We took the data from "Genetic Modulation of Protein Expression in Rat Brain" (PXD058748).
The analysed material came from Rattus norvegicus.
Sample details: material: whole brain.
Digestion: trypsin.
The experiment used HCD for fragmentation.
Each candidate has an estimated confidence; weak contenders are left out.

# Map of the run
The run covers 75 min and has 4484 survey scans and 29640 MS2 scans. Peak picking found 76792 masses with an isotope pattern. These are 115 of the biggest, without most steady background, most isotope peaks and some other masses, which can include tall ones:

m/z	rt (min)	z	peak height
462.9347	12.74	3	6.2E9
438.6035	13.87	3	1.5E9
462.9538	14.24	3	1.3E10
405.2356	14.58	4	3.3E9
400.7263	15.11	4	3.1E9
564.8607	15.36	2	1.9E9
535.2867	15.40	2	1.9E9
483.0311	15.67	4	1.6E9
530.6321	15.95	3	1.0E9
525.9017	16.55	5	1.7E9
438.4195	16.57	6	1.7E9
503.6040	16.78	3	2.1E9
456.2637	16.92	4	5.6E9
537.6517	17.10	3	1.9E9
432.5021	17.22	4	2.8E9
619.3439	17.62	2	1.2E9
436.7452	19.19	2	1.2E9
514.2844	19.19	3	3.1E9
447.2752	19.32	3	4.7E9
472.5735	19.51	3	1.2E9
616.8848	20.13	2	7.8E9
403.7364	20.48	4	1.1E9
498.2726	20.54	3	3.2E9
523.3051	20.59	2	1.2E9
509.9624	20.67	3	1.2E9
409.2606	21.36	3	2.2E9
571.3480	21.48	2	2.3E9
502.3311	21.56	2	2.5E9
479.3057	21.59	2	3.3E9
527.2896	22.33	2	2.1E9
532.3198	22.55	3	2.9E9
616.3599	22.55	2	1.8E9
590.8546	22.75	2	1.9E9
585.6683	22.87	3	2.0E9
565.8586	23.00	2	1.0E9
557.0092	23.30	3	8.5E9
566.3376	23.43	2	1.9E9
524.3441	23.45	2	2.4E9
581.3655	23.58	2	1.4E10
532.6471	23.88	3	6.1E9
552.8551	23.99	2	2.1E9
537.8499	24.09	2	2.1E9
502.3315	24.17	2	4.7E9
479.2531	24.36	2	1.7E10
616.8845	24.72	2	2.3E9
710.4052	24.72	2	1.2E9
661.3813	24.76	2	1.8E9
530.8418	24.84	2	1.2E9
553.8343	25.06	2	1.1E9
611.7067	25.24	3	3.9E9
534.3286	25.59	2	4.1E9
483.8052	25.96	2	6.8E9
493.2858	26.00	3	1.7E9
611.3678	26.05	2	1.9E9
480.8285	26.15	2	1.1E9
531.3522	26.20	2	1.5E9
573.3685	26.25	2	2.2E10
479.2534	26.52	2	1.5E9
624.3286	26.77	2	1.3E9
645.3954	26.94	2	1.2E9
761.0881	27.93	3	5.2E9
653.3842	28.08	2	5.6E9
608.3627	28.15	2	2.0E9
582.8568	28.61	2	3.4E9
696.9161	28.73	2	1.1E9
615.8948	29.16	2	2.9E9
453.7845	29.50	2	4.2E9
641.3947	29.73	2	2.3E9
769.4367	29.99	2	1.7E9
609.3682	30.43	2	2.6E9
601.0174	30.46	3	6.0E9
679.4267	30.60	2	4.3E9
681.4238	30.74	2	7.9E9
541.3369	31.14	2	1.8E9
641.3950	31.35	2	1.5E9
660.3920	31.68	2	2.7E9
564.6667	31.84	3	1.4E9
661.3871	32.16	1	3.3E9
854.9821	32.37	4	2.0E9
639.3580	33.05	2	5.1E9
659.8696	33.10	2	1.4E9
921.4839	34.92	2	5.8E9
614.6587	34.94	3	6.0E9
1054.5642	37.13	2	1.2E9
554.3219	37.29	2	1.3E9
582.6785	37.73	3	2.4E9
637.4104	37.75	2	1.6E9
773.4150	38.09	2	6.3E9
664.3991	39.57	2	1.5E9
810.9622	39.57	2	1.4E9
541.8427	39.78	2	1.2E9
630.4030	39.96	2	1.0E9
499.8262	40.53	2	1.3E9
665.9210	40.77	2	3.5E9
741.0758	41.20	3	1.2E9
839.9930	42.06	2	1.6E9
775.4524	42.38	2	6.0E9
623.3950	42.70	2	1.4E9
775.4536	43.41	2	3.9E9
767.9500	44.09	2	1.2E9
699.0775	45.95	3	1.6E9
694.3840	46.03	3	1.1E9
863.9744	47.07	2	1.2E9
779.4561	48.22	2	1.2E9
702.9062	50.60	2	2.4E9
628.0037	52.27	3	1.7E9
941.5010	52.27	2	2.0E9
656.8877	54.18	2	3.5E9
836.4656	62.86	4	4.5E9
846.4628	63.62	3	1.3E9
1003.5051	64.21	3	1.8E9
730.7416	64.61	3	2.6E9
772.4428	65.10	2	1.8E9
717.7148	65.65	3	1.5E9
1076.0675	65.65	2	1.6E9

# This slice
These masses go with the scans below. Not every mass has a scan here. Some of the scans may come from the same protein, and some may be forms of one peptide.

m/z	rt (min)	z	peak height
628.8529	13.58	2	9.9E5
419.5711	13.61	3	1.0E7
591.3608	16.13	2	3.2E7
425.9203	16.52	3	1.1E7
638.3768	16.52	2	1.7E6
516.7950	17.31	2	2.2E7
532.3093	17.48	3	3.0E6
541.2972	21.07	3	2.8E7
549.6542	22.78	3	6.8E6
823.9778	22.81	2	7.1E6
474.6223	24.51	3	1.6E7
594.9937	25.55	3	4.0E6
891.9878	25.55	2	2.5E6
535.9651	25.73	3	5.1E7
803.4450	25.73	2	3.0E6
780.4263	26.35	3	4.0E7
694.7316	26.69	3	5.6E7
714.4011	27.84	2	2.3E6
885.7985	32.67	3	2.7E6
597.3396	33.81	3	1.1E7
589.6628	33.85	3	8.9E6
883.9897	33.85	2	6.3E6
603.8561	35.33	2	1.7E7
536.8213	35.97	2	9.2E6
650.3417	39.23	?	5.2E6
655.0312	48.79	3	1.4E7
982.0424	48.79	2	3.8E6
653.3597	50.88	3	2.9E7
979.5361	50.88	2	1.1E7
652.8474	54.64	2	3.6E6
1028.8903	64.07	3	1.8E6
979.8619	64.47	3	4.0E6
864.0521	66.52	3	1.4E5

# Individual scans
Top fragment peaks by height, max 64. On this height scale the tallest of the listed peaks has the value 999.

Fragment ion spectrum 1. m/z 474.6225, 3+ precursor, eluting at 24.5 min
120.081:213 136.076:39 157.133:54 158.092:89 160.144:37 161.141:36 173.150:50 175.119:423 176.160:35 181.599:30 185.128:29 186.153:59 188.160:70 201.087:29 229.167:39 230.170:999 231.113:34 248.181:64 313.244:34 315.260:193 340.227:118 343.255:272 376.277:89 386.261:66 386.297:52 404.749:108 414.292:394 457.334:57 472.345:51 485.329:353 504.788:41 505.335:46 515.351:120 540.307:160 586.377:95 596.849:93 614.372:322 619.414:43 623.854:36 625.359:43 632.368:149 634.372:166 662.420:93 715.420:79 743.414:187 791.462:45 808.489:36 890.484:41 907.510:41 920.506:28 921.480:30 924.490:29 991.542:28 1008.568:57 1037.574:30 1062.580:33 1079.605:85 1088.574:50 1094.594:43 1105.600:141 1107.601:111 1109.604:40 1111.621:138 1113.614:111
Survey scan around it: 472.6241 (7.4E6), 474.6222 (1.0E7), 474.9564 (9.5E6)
What each peak is:
175.12 → y1
340.23 → y3²⁺
808.49 → y4
404.75 → y4²⁺
1008.57 → y6
504.79 → y6²⁺
1079.61 → y7
540.31 → y7²⁺
343.26 → b1
414.29 → b2
485.33 → b3
614.37 → b4
743.41 → b5
890.48 → b6
158.09 → y1-NH3
515.35 → y2-NH3
662.42 → y3-NH3
791.46 → y4-NH3
920.51 → y5-NH3
991.54 → y6-NH3
1062.58 → y7-NH3
315.26 → a1
386.30 → a2
457.33 → a3
586.38 → a4
715.42 → a5
201.09 → AE internal
505.34 → FK[+229.1629] internal
120.08 → immonium F
230.17 → intact tag
Suggested sequence: [+229.1629]-LAAEEFK[+229.1629]R, 99%

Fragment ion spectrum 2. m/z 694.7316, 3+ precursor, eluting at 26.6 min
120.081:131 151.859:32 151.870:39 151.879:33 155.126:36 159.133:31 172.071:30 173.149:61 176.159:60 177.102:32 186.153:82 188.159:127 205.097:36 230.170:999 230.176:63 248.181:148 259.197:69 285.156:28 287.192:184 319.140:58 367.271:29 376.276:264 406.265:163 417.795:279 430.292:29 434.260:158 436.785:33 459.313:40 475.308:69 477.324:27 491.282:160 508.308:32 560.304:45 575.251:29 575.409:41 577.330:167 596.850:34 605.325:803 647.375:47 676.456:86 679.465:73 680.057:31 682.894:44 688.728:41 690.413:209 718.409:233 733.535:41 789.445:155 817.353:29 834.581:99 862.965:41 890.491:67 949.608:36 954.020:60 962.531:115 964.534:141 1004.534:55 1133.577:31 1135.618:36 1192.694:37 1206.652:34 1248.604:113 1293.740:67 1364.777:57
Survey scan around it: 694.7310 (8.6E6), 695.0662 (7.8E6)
What each peak is:
376.28 → y1
733.54 → y2
367.27 → y2²⁺
834.58 → y3
417.80 → y3²⁺
949.61 → y4
475.31 → y4²⁺
1192.69 → y6
596.85 → y6²⁺
1293.74 → y7
647.38 → y7²⁺
1364.78 → y8
682.89 → y8²⁺
287.19 → b1
434.26 → b2
491.28 → b3
605.33 → b4
718.41 → b5
789.45 → b6
890.49 → b7
1004.53 → b8
1133.58 → b9
1248.60 → b10
259.20 → a1
406.27 → a2
577.33 → a4
690.41 → a5
688.73 → parent-H2O³⁺
172.07 → GN internal
177.10 → FG-CO internal
205.10 → FG internal
285.16 → GNI internal
319.14 → FGN internal
459.31 → TK[+229.1629] internal
120.08 → immonium F
230.17 → intact tag
Suggested sequence: [+229.1629]-GFGNIATNEDTK[+229.1629]K[+229.1629], 99%

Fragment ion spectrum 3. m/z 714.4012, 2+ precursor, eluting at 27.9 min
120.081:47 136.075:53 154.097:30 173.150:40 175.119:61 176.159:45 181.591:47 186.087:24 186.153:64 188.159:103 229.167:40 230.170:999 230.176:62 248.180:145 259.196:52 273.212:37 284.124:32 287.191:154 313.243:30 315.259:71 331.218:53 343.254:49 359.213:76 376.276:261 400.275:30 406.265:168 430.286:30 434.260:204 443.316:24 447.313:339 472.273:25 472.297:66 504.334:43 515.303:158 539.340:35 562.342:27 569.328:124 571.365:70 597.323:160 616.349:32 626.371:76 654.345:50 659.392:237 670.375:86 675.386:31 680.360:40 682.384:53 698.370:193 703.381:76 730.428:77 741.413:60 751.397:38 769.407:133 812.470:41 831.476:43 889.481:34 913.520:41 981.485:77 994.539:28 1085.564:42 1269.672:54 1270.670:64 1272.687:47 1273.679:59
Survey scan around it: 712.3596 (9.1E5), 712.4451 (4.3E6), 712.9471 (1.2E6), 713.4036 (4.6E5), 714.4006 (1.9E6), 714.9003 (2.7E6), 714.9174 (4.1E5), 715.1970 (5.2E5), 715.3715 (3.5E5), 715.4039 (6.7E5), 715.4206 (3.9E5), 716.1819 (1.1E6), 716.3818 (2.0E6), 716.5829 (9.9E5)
What each peak is:
376.28 → y1
447.31 → y2
562.34 → y3
659.39 → y4
730.43 → y5
831.48 → y6
994.54 → y7
287.19 → b1
434.26 → b2
597.32 → b3
698.37 → b4
769.41 → b5
981.49 → b7
430.29 → y2-NH3
680.36 → b4-H2O
751.40 → b5-H2O
259.20 → a1
406.27 → a2
569.33 → a3
670.38 → a4
741.41 → a5
284.12 → APD internal
120.08 → immonium F
136.08 → immonium Y
230.17 → intact tag
Suggested sequence: [+229.1629]-GFYTAPDAK[+229.1629], 99%

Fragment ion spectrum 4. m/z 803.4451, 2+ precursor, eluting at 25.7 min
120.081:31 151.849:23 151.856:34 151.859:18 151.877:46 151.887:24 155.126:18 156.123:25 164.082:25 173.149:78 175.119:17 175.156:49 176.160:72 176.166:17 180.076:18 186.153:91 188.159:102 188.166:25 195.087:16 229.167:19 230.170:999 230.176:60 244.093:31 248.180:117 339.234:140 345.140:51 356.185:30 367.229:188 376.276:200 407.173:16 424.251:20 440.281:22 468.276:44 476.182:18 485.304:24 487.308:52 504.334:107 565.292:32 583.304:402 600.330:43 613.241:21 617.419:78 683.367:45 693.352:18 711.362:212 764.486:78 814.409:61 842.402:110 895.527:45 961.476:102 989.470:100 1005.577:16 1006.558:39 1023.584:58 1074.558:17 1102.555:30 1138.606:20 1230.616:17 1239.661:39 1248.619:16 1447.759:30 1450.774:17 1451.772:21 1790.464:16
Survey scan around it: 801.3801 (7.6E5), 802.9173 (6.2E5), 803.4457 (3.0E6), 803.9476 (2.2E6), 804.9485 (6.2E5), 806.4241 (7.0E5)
What each peak is:
376.28 → y1
504.33 → y2
617.42 → y3
764.49 → y4
895.53 → y5
1023.58 → y6
1138.61 → y7
1239.66 → y8
367.23 → b1
468.28 → b2
583.30 → b3
711.36 → b4
356.19 → b4²⁺
842.40 → b5
989.47 → b6
1102.56 → b7
1230.62 → b8
487.31 → y2-NH3
1006.56 → y6-NH3
565.29 → b3-H2O
693.35 → b4-H2O
339.23 → a1
440.28 → a2
683.37 → a4
814.41 → a5
961.48 → a6
1074.56 → a7
244.09 → DQ internal
345.14 → TDQ internal
407.17 → QMF internal
476.18 → TDQM internal
120.08 → immonium F
230.17 → intact tag
Suggested sequence: [+229.1629]-HTDQMFLQK[+229.1629], 99%

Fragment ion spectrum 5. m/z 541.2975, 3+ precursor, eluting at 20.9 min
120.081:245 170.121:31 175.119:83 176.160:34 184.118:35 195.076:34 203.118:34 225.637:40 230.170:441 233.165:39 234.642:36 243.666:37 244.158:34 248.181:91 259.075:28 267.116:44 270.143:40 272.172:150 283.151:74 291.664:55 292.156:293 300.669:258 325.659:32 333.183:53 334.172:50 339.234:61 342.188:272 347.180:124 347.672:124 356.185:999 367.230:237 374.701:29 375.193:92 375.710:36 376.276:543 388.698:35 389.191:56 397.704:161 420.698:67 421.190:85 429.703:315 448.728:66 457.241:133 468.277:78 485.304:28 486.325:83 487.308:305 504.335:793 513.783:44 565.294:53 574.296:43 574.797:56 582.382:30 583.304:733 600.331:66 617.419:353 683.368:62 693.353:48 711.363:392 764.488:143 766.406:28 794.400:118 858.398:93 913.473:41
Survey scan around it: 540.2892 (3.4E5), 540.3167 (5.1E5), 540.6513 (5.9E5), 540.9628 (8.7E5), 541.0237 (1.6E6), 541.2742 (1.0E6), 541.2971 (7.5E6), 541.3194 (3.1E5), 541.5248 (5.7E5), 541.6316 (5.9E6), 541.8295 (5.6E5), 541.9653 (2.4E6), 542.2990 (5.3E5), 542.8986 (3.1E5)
Against scan 4, the neutral mass is about 16.00 Da heavier. The peaks in common include that scan's b2, b3, b4, b4²⁺, y1, y2, y3 and y4. Shifted by that mass: scan 4's b5 to 858.40.
What each peak is:
376.28 → y1
504.34 → y2
617.42 → y3
764.49 → y4
367.23 → b1
184.12 → b1²⁺
468.28 → b2
234.64 → b2²⁺
583.30 → b3
292.16 → b3²⁺
711.36 → b4
356.19 → b4²⁺
858.40 → b5
429.70 → b5²⁺
486.33 → y2-H2O
487.31 → y2-NH3
244.16 → y2-NH3²⁺
225.64 → b2-H2O²⁺
565.29 → b3-H2O
283.15 → b3-H2O²⁺
693.35 → b4-H2O
347.18 → b4-H2O²⁺
347.67 → b4-NH3²⁺
794.40 → b5-CH4SO
420.70 → b5-H2O²⁺
421.19 → b5-NH3²⁺
339.23 → a1
683.37 → a4
120.08 → immonium F
230.17 → intact tag
Suggested sequence: [+229.1629]-HTDQM[+15.9949]FLQK[+229.1629], 99%

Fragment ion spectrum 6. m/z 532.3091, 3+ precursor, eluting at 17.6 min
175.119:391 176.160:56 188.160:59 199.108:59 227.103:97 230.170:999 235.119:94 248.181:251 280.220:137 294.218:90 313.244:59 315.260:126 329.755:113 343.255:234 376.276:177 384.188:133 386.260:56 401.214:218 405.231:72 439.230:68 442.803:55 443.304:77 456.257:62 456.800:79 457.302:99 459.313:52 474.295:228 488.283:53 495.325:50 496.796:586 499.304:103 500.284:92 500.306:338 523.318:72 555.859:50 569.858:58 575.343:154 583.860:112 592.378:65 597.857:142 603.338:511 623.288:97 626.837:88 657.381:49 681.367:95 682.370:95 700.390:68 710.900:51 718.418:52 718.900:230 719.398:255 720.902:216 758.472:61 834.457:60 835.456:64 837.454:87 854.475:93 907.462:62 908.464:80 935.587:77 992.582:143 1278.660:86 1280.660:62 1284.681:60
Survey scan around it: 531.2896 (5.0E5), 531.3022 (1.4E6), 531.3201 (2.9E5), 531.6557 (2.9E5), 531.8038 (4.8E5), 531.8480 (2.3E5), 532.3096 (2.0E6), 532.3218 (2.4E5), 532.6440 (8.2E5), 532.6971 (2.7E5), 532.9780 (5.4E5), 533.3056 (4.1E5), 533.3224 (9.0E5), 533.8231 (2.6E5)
What each peak is:
175.12 → y1
401.21 → y3
758.47 → y4
992.58 → y6
496.80 → y6²⁺
626.84 → y8²⁺
343.26 → b1
474.30 → b2
603.34 → b3
700.39 → b4
837.45 → b5
597.86 → b6²⁺
710.90 → b8²⁺
384.19 → y3-NH3
488.28 → y6-NH3²⁺
315.26 → a1
575.34 → a3
592.38 → PHK[+229.1629] internal
230.17 → intact tag
Suggested sequence: [+229.1629]-LMEPHK[+229.1629]PER, 99%

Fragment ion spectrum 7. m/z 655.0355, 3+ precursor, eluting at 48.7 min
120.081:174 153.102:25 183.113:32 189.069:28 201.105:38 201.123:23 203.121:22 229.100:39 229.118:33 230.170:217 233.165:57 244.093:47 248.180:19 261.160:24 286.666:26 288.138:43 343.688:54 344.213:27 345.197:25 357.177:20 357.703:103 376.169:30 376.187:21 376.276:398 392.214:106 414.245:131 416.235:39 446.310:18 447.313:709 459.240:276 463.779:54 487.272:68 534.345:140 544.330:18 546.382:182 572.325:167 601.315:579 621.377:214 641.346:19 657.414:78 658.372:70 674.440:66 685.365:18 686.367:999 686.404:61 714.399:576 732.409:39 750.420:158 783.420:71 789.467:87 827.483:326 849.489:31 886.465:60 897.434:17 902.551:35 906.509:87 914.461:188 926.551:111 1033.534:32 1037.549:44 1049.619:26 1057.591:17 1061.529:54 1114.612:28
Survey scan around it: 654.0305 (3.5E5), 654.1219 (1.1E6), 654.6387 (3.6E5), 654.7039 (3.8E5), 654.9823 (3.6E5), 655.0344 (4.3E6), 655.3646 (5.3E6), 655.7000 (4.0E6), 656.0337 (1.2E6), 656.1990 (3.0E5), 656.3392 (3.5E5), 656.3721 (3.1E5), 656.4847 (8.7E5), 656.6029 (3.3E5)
What each peak is:
376.28 → y1
447.31 → y2
534.35 → y3
621.38 → y4
750.42 → y5
849.49 → y6
906.51 → y7
1037.55 → y8
345.20 → b1
416.24 → b2
487.27 → b3
601.32 → b4
714.40 → b5
827.48 → b6
926.55 → b7
1057.59 → b8
1114.61 → b9
732.41 → y5-H2O
686.40 → a5
189.07 → MG internal
201.12 → VE-CO internal
229.12 → VE internal
288.14 → VMG internal
230.17 → intact tag
Suggested sequence: [+229.1629]-DAANILVMGVESSAK[+229.1629], 99%

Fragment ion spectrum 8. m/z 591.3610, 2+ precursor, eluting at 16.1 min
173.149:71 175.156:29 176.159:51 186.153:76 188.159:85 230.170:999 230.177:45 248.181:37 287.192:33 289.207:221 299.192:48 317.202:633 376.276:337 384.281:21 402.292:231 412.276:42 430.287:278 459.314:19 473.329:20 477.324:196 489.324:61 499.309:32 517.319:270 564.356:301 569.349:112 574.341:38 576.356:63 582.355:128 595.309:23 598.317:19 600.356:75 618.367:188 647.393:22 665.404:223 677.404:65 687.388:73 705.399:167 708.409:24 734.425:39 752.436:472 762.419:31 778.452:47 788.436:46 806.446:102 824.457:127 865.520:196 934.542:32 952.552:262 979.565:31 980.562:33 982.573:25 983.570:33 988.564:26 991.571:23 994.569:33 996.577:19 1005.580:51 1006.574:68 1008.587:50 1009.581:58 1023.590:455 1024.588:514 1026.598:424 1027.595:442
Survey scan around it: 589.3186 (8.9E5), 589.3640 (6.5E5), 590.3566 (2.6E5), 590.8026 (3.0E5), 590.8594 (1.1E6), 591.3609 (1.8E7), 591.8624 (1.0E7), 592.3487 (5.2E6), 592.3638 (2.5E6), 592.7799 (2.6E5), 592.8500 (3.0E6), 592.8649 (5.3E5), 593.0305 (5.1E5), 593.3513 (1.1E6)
What each peak is:
376.28 → y1
477.32 → y2
564.36 → y3
665.40 → y4
752.44 → y5
865.52 → y6
317.20 → b1
430.29 → b2
517.32 → b3
618.37 → b4
705.40 → b5
806.45 → b6
459.31 → y2-H2O
647.39 → y4-H2O
734.43 → y5-H2O
412.28 → b2-H2O
499.31 → b3-H2O
600.36 → b4-H2O
687.39 → b5-H2O
788.44 → b6-H2O
289.21 → a1
402.29 → a2
489.32 → a3
677.40 → a5
778.45 → a6
582.36 → parent-H2O²⁺
230.17 → intact tag
Suggested sequence: [+229.1629]-SISTSTK[+229.1629], 99%

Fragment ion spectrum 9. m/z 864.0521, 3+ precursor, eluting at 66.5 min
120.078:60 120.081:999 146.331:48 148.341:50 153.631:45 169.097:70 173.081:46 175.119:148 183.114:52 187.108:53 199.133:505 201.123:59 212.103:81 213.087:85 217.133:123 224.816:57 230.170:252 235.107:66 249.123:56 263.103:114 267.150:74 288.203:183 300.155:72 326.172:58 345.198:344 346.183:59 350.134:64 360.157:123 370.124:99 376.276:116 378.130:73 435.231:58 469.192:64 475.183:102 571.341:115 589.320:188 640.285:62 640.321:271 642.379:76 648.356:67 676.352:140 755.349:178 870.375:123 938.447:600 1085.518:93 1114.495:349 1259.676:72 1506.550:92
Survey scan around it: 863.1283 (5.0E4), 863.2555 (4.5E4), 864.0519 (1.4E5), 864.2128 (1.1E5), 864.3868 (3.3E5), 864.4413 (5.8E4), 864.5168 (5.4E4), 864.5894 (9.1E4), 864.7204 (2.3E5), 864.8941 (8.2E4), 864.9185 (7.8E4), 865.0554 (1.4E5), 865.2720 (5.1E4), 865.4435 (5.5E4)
What each peak is:
175.12 → y1
346.18 → y3
640.32 → y5
755.35 → y6
870.38 → y7
1114.50 → y9
345.20 → b1
589.32 → b3
676.35 → b4
938.45 → b6
1085.52 → b7
648.36 → a4
213.09 → DP internal
235.11 → FS internal
263.10 → FD internal
350.13 → SFD internal
360.16 → DPF internal
378.13 → FDD internal
475.18 → DPFD internal
120.08 → immonium F
230.17 → intact tag
Suggested sequence: [+229.1629]-DPFSFDFFEDPFDDFFGNR, 99%

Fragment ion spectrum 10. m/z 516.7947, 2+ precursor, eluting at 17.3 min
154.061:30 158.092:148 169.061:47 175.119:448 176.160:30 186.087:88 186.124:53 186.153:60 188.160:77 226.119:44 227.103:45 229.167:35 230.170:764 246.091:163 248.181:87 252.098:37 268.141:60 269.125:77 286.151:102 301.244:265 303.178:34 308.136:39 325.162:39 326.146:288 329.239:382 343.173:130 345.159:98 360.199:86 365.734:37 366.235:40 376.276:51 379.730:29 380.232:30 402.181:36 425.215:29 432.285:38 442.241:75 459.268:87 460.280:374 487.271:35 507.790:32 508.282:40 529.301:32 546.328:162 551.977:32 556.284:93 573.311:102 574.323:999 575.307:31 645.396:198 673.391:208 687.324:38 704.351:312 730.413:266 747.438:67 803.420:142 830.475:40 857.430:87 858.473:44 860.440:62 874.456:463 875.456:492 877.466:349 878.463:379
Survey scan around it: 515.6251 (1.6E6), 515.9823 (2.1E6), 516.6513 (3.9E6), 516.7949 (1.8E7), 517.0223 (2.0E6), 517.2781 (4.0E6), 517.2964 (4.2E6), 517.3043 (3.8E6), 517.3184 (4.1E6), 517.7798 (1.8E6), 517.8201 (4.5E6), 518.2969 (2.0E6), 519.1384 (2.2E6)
What each peak is:
175.12 → y1
303.18 → y2
360.20 → y3
459.27 → y4
573.31 → y5
704.35 → y6
329.24 → b1
460.28 → b2
574.32 → b3
673.39 → b4
730.41 → b5
858.47 → b6
158.09 → y1-NH3
286.15 → y2-NH3
343.17 → y3-NH3
442.24 → y4-NH3
556.28 → y5-NH3
687.32 → y6-NH3
301.24 → a1
432.29 → a2
546.33 → a3
645.40 → a4
830.48 → a6
507.79 → parent-H2O²⁺
508.28 → parent-NH3²⁺
186.09 → GQ internal
246.09 → MN internal
345.16 → MNV internal
402.18 → MNVG internal
230.17 → intact tag
Suggested sequence: [+229.1629]-VMNVGQR, 99%

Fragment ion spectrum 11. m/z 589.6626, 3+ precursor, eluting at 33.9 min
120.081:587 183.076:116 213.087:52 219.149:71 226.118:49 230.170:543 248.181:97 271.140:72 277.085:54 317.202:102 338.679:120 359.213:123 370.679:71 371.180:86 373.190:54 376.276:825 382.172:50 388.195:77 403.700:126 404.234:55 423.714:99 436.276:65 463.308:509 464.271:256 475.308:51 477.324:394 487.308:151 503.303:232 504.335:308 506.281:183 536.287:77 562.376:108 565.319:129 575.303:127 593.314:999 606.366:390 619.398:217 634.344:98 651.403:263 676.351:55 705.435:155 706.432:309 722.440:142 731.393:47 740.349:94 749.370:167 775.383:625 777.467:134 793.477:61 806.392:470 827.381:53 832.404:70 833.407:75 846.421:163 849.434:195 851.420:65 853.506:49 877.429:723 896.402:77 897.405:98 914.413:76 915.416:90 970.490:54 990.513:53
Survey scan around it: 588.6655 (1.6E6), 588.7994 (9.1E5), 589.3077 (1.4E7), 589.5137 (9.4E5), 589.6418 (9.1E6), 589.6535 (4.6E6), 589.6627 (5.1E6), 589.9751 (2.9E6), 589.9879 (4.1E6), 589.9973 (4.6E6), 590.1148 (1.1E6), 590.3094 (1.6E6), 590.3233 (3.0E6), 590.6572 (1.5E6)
What each peak is:
376.28 → y1
463.31 → y2
562.38 → y3
619.40 → y4
706.43 → y5
777.47 → y6
317.20 → b1
404.23 → b2
503.30 → b3
634.34 → b4
749.37 → b5
806.39 → b6
877.43 → b7
990.51 → b8
475.31 → a3
849.43 → a7
230.17 → intact tag
Suggested sequence: [+229.1629]-SSVMDGAIASGVSK[+229.1629], 99%

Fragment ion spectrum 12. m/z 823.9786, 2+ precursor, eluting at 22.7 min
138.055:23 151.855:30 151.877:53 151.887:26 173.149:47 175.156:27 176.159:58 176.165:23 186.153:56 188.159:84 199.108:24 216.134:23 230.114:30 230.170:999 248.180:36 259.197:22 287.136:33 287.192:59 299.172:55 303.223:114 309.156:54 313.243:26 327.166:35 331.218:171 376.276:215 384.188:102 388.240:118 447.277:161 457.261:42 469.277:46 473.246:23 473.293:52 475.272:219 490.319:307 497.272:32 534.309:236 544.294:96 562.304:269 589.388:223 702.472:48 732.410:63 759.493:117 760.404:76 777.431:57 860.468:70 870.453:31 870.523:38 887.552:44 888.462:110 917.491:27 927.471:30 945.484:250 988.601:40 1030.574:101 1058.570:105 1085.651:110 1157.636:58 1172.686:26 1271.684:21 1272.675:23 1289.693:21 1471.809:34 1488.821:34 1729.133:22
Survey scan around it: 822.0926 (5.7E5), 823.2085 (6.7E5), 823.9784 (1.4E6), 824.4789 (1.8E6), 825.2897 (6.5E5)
What each peak is:
376.28 → y1
490.32 → y2
589.39 → y3
702.47 → y4
759.49 → y5
887.55 → y6
988.60 → y7
1085.65 → y8
1172.69 → y9
331.22 → b1
388.24 → b2
475.27 → b3
562.30 → b4
760.40 → b6
888.46 → b7
945.48 → b8
1058.57 → b9
1157.64 → b10
1271.68 → b11
473.29 → y2-NH3
870.52 → y6-NH3
457.26 → b3-H2O
544.29 → b4-H2O
870.45 → b7-H2O
927.47 → b8-H2O
303.22 → a1
447.28 → a3
534.31 → a4
732.41 → a6
860.47 → a7
917.49 → a8
1030.57 → a9
199.11 → PT internal
230.11 → TQ internal
287.14 → TQG internal
299.17 → QGI internal
309.16 → PTQ-H2O internal
327.17 → PTQ internal
384.19 → PTQG internal
497.27 → PTQGI internal
230.17 → intact tag
Suggested sequence: [+229.1629]-TGSSPTQGIVNK[+229.1629], 99%

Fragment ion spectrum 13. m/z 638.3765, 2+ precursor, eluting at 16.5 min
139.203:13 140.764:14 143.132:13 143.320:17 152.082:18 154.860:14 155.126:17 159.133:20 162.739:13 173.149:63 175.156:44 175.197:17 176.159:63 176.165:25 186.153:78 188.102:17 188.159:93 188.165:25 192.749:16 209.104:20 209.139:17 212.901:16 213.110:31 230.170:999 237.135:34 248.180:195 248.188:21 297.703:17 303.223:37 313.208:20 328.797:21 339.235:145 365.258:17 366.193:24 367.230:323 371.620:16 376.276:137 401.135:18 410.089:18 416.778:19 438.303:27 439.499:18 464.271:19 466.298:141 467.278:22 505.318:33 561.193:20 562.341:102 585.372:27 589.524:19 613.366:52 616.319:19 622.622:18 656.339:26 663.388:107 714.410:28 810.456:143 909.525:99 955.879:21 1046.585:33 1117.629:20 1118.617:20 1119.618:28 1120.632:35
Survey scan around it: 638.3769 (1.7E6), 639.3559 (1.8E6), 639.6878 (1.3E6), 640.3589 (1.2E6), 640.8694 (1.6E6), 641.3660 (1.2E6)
What each peak is:
376.28 → y1
505.32 → y2
562.34 → y3
663.39 → y4
810.46 → y5
909.53 → y6
367.23 → b1
466.30 → b2
613.37 → b3
714.41 → b4
339.24 → a1
438.30 → a2
585.37 → a3
230.17 → intact tag
Suggested sequence: [+229.1629]-HVFTGEK[+229.1629], 99%

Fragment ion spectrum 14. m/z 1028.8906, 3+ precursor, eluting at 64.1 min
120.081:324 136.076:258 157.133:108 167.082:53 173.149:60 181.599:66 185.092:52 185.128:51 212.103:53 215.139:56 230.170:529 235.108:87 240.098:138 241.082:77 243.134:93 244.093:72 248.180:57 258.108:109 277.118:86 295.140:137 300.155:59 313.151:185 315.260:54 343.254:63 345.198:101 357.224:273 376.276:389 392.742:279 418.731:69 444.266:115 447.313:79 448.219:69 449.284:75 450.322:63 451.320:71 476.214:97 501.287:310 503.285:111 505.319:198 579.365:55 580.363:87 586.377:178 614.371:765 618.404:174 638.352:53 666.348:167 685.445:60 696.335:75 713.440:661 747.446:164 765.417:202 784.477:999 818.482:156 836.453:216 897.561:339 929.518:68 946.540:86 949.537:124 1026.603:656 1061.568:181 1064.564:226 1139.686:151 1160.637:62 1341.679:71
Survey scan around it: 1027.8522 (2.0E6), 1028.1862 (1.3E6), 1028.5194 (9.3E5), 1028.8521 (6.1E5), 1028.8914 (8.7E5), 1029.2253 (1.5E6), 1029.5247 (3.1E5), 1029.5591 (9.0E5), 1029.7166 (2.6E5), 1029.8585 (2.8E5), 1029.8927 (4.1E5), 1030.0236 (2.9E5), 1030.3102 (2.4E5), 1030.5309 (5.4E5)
What each peak is:
376.28 → y1
505.32 → y2
618.40 → y3
747.45 → y4
818.48 → y5
946.54 → y6
1061.57 → y7
1160.64 → y8
345.20 → b1
444.27 → b2
501.29 → b3
614.37 → b4
713.44 → b5
784.48 → b6
897.56 → b7
1026.60 → b8
1139.69 → b9
929.52 → y6-NH3
586.38 → a4
685.45 → a5
157.13 → AL-CO internal
167.08 → PS-H2O internal
185.09 → PS internal
185.13 → AL internal
215.14 → LE-CO internal
243.13 → LE internal
244.09 → DQ internal
295.14 → PSQ-H2O internal
313.15 → PSQ internal
476.21 → PSQY internal
120.08 → immonium F
136.08 → immonium Y
230.17 → intact tag
Suggested sequence: [+229.1629]-DVGIVALEIYFPSQYVDQAELEK[+229.1629], 99%

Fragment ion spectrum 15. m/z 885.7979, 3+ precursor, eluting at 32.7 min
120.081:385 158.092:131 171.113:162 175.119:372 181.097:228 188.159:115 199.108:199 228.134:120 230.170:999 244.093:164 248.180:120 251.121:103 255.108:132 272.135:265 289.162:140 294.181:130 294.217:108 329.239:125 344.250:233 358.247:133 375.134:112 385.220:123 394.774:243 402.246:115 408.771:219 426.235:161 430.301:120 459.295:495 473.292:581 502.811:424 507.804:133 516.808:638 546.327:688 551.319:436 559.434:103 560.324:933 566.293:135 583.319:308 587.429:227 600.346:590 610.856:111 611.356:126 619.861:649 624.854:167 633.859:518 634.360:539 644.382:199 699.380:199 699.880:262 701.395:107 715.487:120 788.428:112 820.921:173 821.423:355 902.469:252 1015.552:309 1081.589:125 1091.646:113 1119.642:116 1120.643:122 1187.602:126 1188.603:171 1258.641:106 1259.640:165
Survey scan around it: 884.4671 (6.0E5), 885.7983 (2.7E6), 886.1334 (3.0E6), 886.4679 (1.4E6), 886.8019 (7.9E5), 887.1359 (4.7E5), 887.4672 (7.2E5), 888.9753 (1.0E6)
What each peak is:
175.12 → y1
289.16 → y2
402.25 → y3
600.35 → y5
701.40 → y6
788.43 → y7
902.47 → y8
1015.55 → y9
1187.60 → y11
1258.64 → y12
587.43 → b1
294.22 → b1²⁺
715.49 → b2
358.25 → b2²⁺
408.77 → b3²⁺
473.29 → b4²⁺
516.81 → b5²⁺
1119.64 → b6
560.32 → b6²⁺
633.86 → b7²⁺
699.38 → b8²⁺
820.92 → b11²⁺
158.09 → y1-NH3
272.14 → y2-NH3
385.22 → y3-NH3
583.32 → y5-NH3
507.80 → b5-H2O²⁺
551.32 → b6-H2O²⁺
624.85 → b7-H2O²⁺
559.43 → a1
1091.65 → a6
171.11 → TP-CO internal
181.10 → TP-H2O internal
199.11 → TP internal
228.13 → IN internal
244.09 → AGD internal
375.13 → MAGD internal
426.24 → PTLN internal
120.08 → immonium F
230.17 → intact tag
634.36 → b7²⁺+i
699.88 → b8²⁺+i
1120.64 → b6+i
1188.60 → y11+i
Suggested sequence: [+229.1629]-K[+229.1629]QTESSFMAGDINSTPTLNR, 99%

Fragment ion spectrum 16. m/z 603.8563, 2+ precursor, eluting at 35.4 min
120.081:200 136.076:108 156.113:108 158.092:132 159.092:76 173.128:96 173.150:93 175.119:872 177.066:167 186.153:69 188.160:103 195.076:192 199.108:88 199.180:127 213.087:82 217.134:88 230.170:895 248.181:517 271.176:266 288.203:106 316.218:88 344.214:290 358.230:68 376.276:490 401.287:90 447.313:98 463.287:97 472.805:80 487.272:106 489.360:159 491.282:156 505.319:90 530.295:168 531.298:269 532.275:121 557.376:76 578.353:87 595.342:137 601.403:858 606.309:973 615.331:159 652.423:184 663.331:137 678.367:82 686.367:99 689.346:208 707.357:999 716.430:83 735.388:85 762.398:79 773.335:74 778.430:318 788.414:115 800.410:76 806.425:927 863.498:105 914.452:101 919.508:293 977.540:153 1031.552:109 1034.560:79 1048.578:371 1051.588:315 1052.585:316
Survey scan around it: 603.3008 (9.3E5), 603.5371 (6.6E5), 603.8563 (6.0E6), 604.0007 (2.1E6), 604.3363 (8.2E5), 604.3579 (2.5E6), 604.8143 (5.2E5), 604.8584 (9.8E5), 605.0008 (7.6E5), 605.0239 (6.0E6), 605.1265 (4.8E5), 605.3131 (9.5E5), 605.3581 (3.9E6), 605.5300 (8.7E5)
What each peak is:
175.12 → y1
288.20 → y2
401.29 → y3
601.40 → y5
716.43 → y6
863.50 → y7
344.21 → b1
491.28 → b2
606.31 → b3
707.36 → b4
806.43 → b5
919.51 → b6
158.09 → y1-NH3
271.18 → y2-NH3
689.35 → b4-H2O
788.41 → b5-H2O
316.22 → a1
463.29 → a2
778.43 → a5
595.34 → parent-NH3²⁺
120.08 → immonium F
230.17 → intact tag
Suggested sequence: [+229.1629]-NFDTVIIR, 99%

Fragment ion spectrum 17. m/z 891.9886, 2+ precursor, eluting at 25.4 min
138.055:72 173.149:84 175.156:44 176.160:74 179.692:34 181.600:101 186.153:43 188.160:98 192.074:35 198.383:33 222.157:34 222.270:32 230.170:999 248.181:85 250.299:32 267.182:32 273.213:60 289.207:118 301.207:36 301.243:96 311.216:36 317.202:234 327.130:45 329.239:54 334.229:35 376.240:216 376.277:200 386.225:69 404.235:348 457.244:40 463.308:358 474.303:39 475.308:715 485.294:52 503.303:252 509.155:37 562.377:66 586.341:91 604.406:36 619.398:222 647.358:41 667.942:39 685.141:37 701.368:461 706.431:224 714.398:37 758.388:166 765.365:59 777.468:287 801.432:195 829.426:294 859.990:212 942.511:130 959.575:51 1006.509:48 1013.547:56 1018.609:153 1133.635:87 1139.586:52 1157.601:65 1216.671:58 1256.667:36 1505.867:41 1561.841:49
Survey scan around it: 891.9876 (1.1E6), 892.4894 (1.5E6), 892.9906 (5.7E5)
Against scan 11, this peptide measures about 16.00 Da heavier. Shared peaks include scan 11's b2, b3, y1, y2, y3, y4, y5 and y6. Shifted by that mass: that scan's b5 to 765.37, b8 to 1006.51.
What each peak is:
376.28 → y1
463.31 → y2
562.38 → y3
619.40 → y4
706.43 → y5
777.47 → y6
1018.61 → y9
1133.64 → y10
317.20 → b1
404.24 → b2
503.30 → b3
765.37 → b5
1006.51 → b8
1216.67 → y11-CH4SO
386.23 → b2-H2O
485.29 → b3-H2O
586.34 → b4-CH4SO
701.37 → b5-CH4SO
758.39 → b6-CH4SO
829.43 → b7-CH4SO
942.51 → b8-CH4SO
1013.55 → b9-CH4SO
1157.60 → b11-CH4SO
1256.67 → b12-CH4SO
289.21 → a1
376.24 → a2
475.31 → a3
859.99 → parent-CH4SO²⁺
230.17 → intact tag
Suggested sequence: [+229.1629]-SSVM[+15.9949]DGAIASGVSK[+229.1629], 99%

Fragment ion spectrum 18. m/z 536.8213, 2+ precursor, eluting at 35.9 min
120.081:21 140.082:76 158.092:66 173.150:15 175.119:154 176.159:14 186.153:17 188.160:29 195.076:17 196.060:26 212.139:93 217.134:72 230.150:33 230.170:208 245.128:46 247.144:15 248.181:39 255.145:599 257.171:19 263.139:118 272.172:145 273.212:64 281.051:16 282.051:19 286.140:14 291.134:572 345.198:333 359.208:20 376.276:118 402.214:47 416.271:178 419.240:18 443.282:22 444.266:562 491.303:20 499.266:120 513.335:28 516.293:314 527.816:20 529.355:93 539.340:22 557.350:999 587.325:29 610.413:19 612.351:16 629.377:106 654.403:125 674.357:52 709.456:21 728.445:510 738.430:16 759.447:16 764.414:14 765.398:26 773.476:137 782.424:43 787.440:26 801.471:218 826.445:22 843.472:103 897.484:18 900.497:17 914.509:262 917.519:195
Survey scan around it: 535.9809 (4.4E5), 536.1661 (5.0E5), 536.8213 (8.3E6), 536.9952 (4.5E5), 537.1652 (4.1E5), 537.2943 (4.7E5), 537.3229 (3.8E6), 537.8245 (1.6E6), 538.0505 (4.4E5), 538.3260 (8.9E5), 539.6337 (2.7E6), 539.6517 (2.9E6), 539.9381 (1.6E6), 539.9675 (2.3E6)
What each peak is:
175.12 → y1
272.17 → y2
419.24 → y3
516.29 → y4
629.38 → y5
728.45 → y6
345.20 → b1
444.27 → b2
557.35 → b3
654.40 → b4
801.47 → b5
158.09 → y1-NH3
255.15 → y2-NH3
402.21 → y3-NH3
499.27 → y4-NH3
612.35 → y5-NH3
539.34 → b3-H2O
416.27 → a2
529.36 → a3
773.48 → a5
527.82 → parent-H2O²⁺
217.13 → PF-CO internal
245.13 → PF internal
120.08 → immonium F
230.17 → intact tag
Suggested sequence: [+229.1629]-DVIPFPR, 99%

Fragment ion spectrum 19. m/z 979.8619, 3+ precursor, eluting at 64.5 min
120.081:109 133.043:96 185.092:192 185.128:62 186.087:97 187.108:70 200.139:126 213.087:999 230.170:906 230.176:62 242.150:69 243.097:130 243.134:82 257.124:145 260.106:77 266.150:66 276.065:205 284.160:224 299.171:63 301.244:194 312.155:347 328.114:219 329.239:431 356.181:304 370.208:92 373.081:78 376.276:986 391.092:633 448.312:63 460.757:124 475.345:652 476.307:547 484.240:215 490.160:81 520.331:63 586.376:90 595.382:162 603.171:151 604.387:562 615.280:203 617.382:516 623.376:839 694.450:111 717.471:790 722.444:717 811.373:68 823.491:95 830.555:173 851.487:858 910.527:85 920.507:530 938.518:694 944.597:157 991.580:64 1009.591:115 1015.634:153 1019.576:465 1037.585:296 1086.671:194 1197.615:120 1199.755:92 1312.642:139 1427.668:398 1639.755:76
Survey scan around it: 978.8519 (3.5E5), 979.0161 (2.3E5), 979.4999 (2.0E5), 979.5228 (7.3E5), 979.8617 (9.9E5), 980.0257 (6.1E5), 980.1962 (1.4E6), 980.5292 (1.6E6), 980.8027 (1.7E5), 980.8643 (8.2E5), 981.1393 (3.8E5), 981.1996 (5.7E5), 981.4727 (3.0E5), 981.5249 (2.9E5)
What each peak is:
376.28 → y1
475.35 → y2
604.39 → y3
717.47 → y4
830.56 → y5
944.60 → y6
1015.63 → y7
1086.67 → y8
1199.76 → y9
329.24 → b1
476.31 → b2
623.38 → b3
722.44 → b4
851.49 → b5
938.52 → b6
1037.59 → b7
1197.62 → b8
1312.64 → b9
1427.67 → b10
1639.76 → b12
586.38 → y3-H2O
920.51 → b6-H2O
1019.58 → b7-H2O
301.24 → a1
448.31 → a2
595.38 → a3
694.45 → a4
823.49 → a5
910.53 → a6
1009.59 → a7
185.09 → DP-CO internal
185.13 → IA internal
186.09 → AN internal
187.11 → SV internal
213.09 → DP internal
243.13 → LE internal
257.12 → AAN internal
260.11 → VC[+57.0215] internal
276.07 → C[+57.0215]D internal
299.17 → ANI internal
312.16 → PDV internal
328.11 → DDP internal
370.21 → IAAN internal
391.09 → C[+57.0215]DD internal
490.16 → VC[+57.0215]DD internal
120.08 → immonium F
133.04 → immonium C(cam)
230.17 → intact tag
Suggested sequence: [+229.1629]-VFFVESVC[+57.0215]DDPDVIAANILEVK[+229.1629], 99%

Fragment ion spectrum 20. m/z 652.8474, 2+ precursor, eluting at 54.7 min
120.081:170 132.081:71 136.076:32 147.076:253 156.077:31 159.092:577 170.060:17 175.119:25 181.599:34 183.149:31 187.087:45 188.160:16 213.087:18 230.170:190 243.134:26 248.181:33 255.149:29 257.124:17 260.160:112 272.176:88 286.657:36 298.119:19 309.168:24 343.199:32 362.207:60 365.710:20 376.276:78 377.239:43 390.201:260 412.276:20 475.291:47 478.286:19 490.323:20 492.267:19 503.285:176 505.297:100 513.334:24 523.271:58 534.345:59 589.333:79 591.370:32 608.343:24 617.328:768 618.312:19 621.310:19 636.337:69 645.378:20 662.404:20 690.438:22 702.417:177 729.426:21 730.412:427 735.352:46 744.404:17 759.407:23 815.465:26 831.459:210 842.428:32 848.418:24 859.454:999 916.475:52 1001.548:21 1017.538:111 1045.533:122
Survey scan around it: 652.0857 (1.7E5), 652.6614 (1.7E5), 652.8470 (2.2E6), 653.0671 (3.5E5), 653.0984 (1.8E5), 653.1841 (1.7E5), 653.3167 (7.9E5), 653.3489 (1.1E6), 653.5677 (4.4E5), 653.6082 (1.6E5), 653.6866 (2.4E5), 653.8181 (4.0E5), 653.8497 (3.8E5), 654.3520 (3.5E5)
What each peak is:
147.08 → y1
260.16 → y2
390.20 → b1
503.29 → b2
617.33 → b3
730.41 → b4
859.45 → b5
1045.53 → b6
243.13 → y2-NH3
842.43 → b5-NH3
362.21 → a1
475.29 → a2
589.33 → a3
702.42 → a4
831.46 → a5
1017.54 → a6
159.09 → immonium W
230.17 → intact tag
Suggested sequence: [+229.1629]-C[+57.0215]LNIEWIQ, 99%

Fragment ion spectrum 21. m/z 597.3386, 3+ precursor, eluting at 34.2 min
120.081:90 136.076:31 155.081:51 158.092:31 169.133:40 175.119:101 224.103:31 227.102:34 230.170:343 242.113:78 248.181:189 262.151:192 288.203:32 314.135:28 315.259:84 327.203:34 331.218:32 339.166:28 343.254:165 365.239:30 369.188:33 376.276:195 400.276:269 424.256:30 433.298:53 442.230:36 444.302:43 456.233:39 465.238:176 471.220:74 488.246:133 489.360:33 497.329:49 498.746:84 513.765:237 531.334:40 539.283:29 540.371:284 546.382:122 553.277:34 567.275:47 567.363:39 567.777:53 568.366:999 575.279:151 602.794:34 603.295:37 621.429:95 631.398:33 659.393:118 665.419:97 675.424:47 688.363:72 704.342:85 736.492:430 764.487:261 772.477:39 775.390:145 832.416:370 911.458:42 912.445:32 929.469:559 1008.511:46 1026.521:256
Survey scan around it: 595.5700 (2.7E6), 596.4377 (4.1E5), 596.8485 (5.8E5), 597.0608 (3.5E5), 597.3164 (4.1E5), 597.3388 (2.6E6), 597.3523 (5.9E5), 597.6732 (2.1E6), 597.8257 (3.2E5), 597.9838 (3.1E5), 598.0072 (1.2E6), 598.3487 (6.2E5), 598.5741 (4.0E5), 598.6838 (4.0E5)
What each peak is:
175.12 → y1
262.15 → y2
488.25 → y4
575.28 → y5
688.36 → y6
775.39 → y7
832.42 → y8
929.47 → y9
465.24 → y9²⁺
1026.52 → y10
513.77 → y10²⁺
343.25 → b1
400.28 → b2
497.33 → b3
568.37 → b4
665.42 → b5
764.49 → b6
158.09 → y1-NH3
471.22 → y4-NH3
911.46 → y9-H2O
912.45 → y9-NH3
456.23 → y9-H2O²⁺
1008.51 → y10-H2O
315.26 → a1
540.37 → a4
736.49 → a6
155.08 → GP internal
224.10 → PGS-H2O internal
227.10 → PE internal
242.11 → PGS internal
314.14 → SPE internal
339.17 → PPGS internal
442.23 → PGSLS internal
539.28 → PPGSLS internal
230.17 → intact tag
Suggested sequence: [+229.1629]-LGPAPVPPGSLSPESR, 99%

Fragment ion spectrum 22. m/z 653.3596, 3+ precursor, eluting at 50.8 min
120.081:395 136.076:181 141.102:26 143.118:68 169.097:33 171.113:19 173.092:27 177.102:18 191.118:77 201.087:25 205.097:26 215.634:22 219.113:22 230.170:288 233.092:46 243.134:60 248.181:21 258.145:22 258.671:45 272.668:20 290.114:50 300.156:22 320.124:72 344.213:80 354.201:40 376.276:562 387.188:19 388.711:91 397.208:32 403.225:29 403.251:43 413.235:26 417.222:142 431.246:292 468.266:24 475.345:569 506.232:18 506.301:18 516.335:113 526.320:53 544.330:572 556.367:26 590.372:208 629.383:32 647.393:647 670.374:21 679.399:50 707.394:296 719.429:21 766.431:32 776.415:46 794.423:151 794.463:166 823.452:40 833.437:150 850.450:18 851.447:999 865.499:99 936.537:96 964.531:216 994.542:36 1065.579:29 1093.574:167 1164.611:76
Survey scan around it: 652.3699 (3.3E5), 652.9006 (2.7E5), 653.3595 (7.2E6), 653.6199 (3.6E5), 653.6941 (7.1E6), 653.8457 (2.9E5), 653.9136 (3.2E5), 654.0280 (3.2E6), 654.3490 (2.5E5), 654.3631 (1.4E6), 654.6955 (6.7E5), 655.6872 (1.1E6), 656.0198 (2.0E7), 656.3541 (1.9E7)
What each peak is:
376.28 → y1
475.35 → y2
590.37 → y3
647.39 → y4
794.46 → y5
865.50 → y6
994.54 → y7
344.21 → b1
431.25 → b2
544.33 → b3
707.39 → b4
794.42 → b5
851.45 → b6
964.53 → b7
1093.57 → b8
1164.61 → b9
629.38 → y4-H2O
413.24 → b2-H2O
526.32 → b3-H2O
776.42 → b5-H2O
833.44 → b6-H2O
403.25 → a2
516.34 → a3
679.40 → a4
766.43 → a5
823.45 → a6
936.54 → a7
1065.58 → a8
143.12 → GL-CO internal
171.11 → GL internal
173.09 → EA-CO internal
177.10 → FG-CO internal
191.12 → AF-CO internal
201.09 → EA internal
205.10 → FG internal
219.11 → AF internal
243.13 → LE internal
258.15 → SGL internal
300.16 → GLE internal
320.12 → FGD internal
387.19 → SGLE internal
120.08 → immonium F
136.08 → immonium Y
230.17 → intact tag
Suggested sequence: [+229.1629]-NSIYSGLEAFGDVK[+229.1629], 99%

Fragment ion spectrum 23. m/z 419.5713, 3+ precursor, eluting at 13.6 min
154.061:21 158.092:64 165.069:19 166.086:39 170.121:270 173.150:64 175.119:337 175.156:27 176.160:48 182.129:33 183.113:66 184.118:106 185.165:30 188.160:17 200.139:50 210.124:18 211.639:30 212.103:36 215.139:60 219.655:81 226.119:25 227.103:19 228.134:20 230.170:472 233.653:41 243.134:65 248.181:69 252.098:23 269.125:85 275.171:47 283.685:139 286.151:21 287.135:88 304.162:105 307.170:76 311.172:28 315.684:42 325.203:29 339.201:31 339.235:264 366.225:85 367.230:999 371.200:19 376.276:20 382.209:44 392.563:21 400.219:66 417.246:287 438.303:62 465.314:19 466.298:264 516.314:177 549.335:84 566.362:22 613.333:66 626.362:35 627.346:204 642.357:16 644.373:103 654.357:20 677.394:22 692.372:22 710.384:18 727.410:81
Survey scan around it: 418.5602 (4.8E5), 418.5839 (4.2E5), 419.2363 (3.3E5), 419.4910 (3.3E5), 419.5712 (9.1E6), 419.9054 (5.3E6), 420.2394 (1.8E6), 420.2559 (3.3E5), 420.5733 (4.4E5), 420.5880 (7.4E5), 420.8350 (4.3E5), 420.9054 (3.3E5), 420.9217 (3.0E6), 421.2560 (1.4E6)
What each peak is:
175.12 → y1
304.16 → y2
417.25 → y3
516.31 → y4
644.37 → y5
367.23 → b1
184.12 → b1²⁺
466.30 → b2
233.65 → b2²⁺
613.33 → b3
307.17 → b3²⁺
371.20 → b4²⁺
158.09 → y1-NH3
286.15 → y2-H2O
287.14 → y2-NH3
400.22 → y3-NH3
626.36 → y5-H2O
627.35 → y5-NH3
727.41 → y6-CH4SO
549.34 → b3-CH4SO
677.39 → b4-CH4SO
339.24 → a1
438.30 → a2
200.14 → QV-CO internal
215.14 → LE-CO internal
228.13 → QV internal
243.13 → LE internal
230.17 → intact tag
Suggested sequence: [+229.1629]-HVM[+15.9949]QVLER, 99%

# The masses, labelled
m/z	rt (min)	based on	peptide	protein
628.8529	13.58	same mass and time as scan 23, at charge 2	[+229.1629]-HVM[+15.9949]QVLER	Rmnd1
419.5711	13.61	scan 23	[+229.1629]-HVM[+15.9949]QVLER	Rmnd1
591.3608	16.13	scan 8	[+229.1629]-SISTSTK[+229.1629]	Dnajb6
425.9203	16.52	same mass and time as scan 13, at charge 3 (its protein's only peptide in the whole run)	[+229.1629]-HVFTGEK[+229.1629]	Snrk (rests on one peptide)
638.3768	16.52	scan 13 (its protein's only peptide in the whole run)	[+229.1629]-HVFTGEK[+229.1629]	Snrk (rests on one peptide)
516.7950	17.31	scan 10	[+229.1629]-VMNVGQR	Pfkfb2
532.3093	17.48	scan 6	[+229.1629]-LMEPHK[+229.1629]PER	Ppm1f
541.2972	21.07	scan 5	[+229.1629]-HTDQM[+15.9949]FLQK[+229.1629]	Ppm1f
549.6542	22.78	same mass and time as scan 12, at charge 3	[+229.1629]-TGSSPTQGIVNK[+229.1629]	Mapk8ip3
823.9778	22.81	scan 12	[+229.1629]-TGSSPTQGIVNK[+229.1629]	Mapk8ip3
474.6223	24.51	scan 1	[+229.1629]-LAAEEFK[+229.1629]R	Cit
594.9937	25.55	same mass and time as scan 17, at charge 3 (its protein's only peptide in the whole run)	[+229.1629]-SSVM[+15.9949]DGAIASGVSK[+229.1629]	Wdr20 (rests on one peptide)
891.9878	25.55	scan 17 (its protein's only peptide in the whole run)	[+229.1629]-SSVM[+15.9949]DGAIASGVSK[+229.1629]	Wdr20 (rests on one peptide)
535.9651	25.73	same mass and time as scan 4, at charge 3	[+229.1629]-HTDQMFLQK[+229.1629]	Ppm1f
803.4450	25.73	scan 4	[+229.1629]-HTDQMFLQK[+229.1629]	Ppm1f
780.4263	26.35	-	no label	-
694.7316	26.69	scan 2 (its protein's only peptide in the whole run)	[+229.1629]-GFGNIATNEDTK[+229.1629]K[+229.1629]	Fgb (rests on one peptide)
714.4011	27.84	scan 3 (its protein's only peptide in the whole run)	[+229.1629]-GFYTAPDAK[+229.1629]	Krit1 (rests on one peptide)
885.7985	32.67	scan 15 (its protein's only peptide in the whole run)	[+229.1629]-K[+229.1629]QTESSFMAGDINSTPTLNR	Adgrl1 (rests on one peptide)
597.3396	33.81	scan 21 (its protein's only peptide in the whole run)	[+229.1629]-LGPAPVPPGSLSPESR	Adpgk (rests on one peptide)
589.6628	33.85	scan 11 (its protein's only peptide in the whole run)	[+229.1629]-SSVMDGAIASGVSK[+229.1629]	Wdr20 (rests on one peptide)
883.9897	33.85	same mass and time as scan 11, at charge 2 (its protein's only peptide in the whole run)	[+229.1629]-SSVMDGAIASGVSK[+229.1629]	Wdr20 (rests on one peptide)
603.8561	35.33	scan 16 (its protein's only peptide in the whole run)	[+229.1629]-NFDTVIIR	Afg1l (rests on one peptide)
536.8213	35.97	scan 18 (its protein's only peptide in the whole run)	[+229.1629]-DVIPFPR	Nars2 (rests on one peptide)
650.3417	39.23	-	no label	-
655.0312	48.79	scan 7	[+229.1629]-DAANILVMGVESSAK[+229.1629]	Rmnd1
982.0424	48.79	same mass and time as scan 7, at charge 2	[+229.1629]-DAANILVMGVESSAK[+229.1629]	Rmnd1
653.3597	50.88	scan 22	[+229.1629]-NSIYSGLEAFGDVK[+229.1629]	Hmgcs1
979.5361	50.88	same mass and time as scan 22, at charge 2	[+229.1629]-NSIYSGLEAFGDVK[+229.1629]	Hmgcs1
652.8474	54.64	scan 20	[+229.1629]-C[+57.0215]LNIEWIQ	Prep
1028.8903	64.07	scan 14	[+229.1629]-DVGIVALEIYFPSQYVDQAELEK[+229.1629]	Hmgcs1
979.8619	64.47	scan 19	[+229.1629]-VFFVESVC[+57.0215]DDPDVIAANILEVK[+229.1629]	Pfkfb2
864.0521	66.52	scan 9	[+229.1629]-DPFSFDFFEDPFDDFFGNR	Dnajb6

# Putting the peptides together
- Scans 4, 5 and 6: 2 peptides of Protein phosphatase 1F (Ppm1f, Q9WVR7). These scans cover residues 233-241 and 284-292 of its 450 residues.
- Scans 7 and 23: 2 peptides of Required for meiotic nuclear division 1 homolog (Rmnd1, E9PU34). These scans cover residues 206-220 and 247-254 of its 450 residues.
- Scans 8 and 9: 2 peptides of DnaJ homolog subfamily B member 6 (Dnajb6, Q6AYU3). These scans cover residues 109-127 and 191-197 of its 357 residues.
- Scans 10 and 19: 2 peptides of 6-phosphofructo-2-kinase/fructose-2,6-bisphosphatase 2 (Pfkfb2, Q9JJH5). These scans cover residues 154-175 and 221-227 of its 557 residues.
- Scans 14 and 22: 2 peptides of Hydroxymethylglutaryl-CoA synthase, cytoplasmic (Hmgcs1, P17425). These scans cover residues 16-38 and 292-305 of its 520 residues.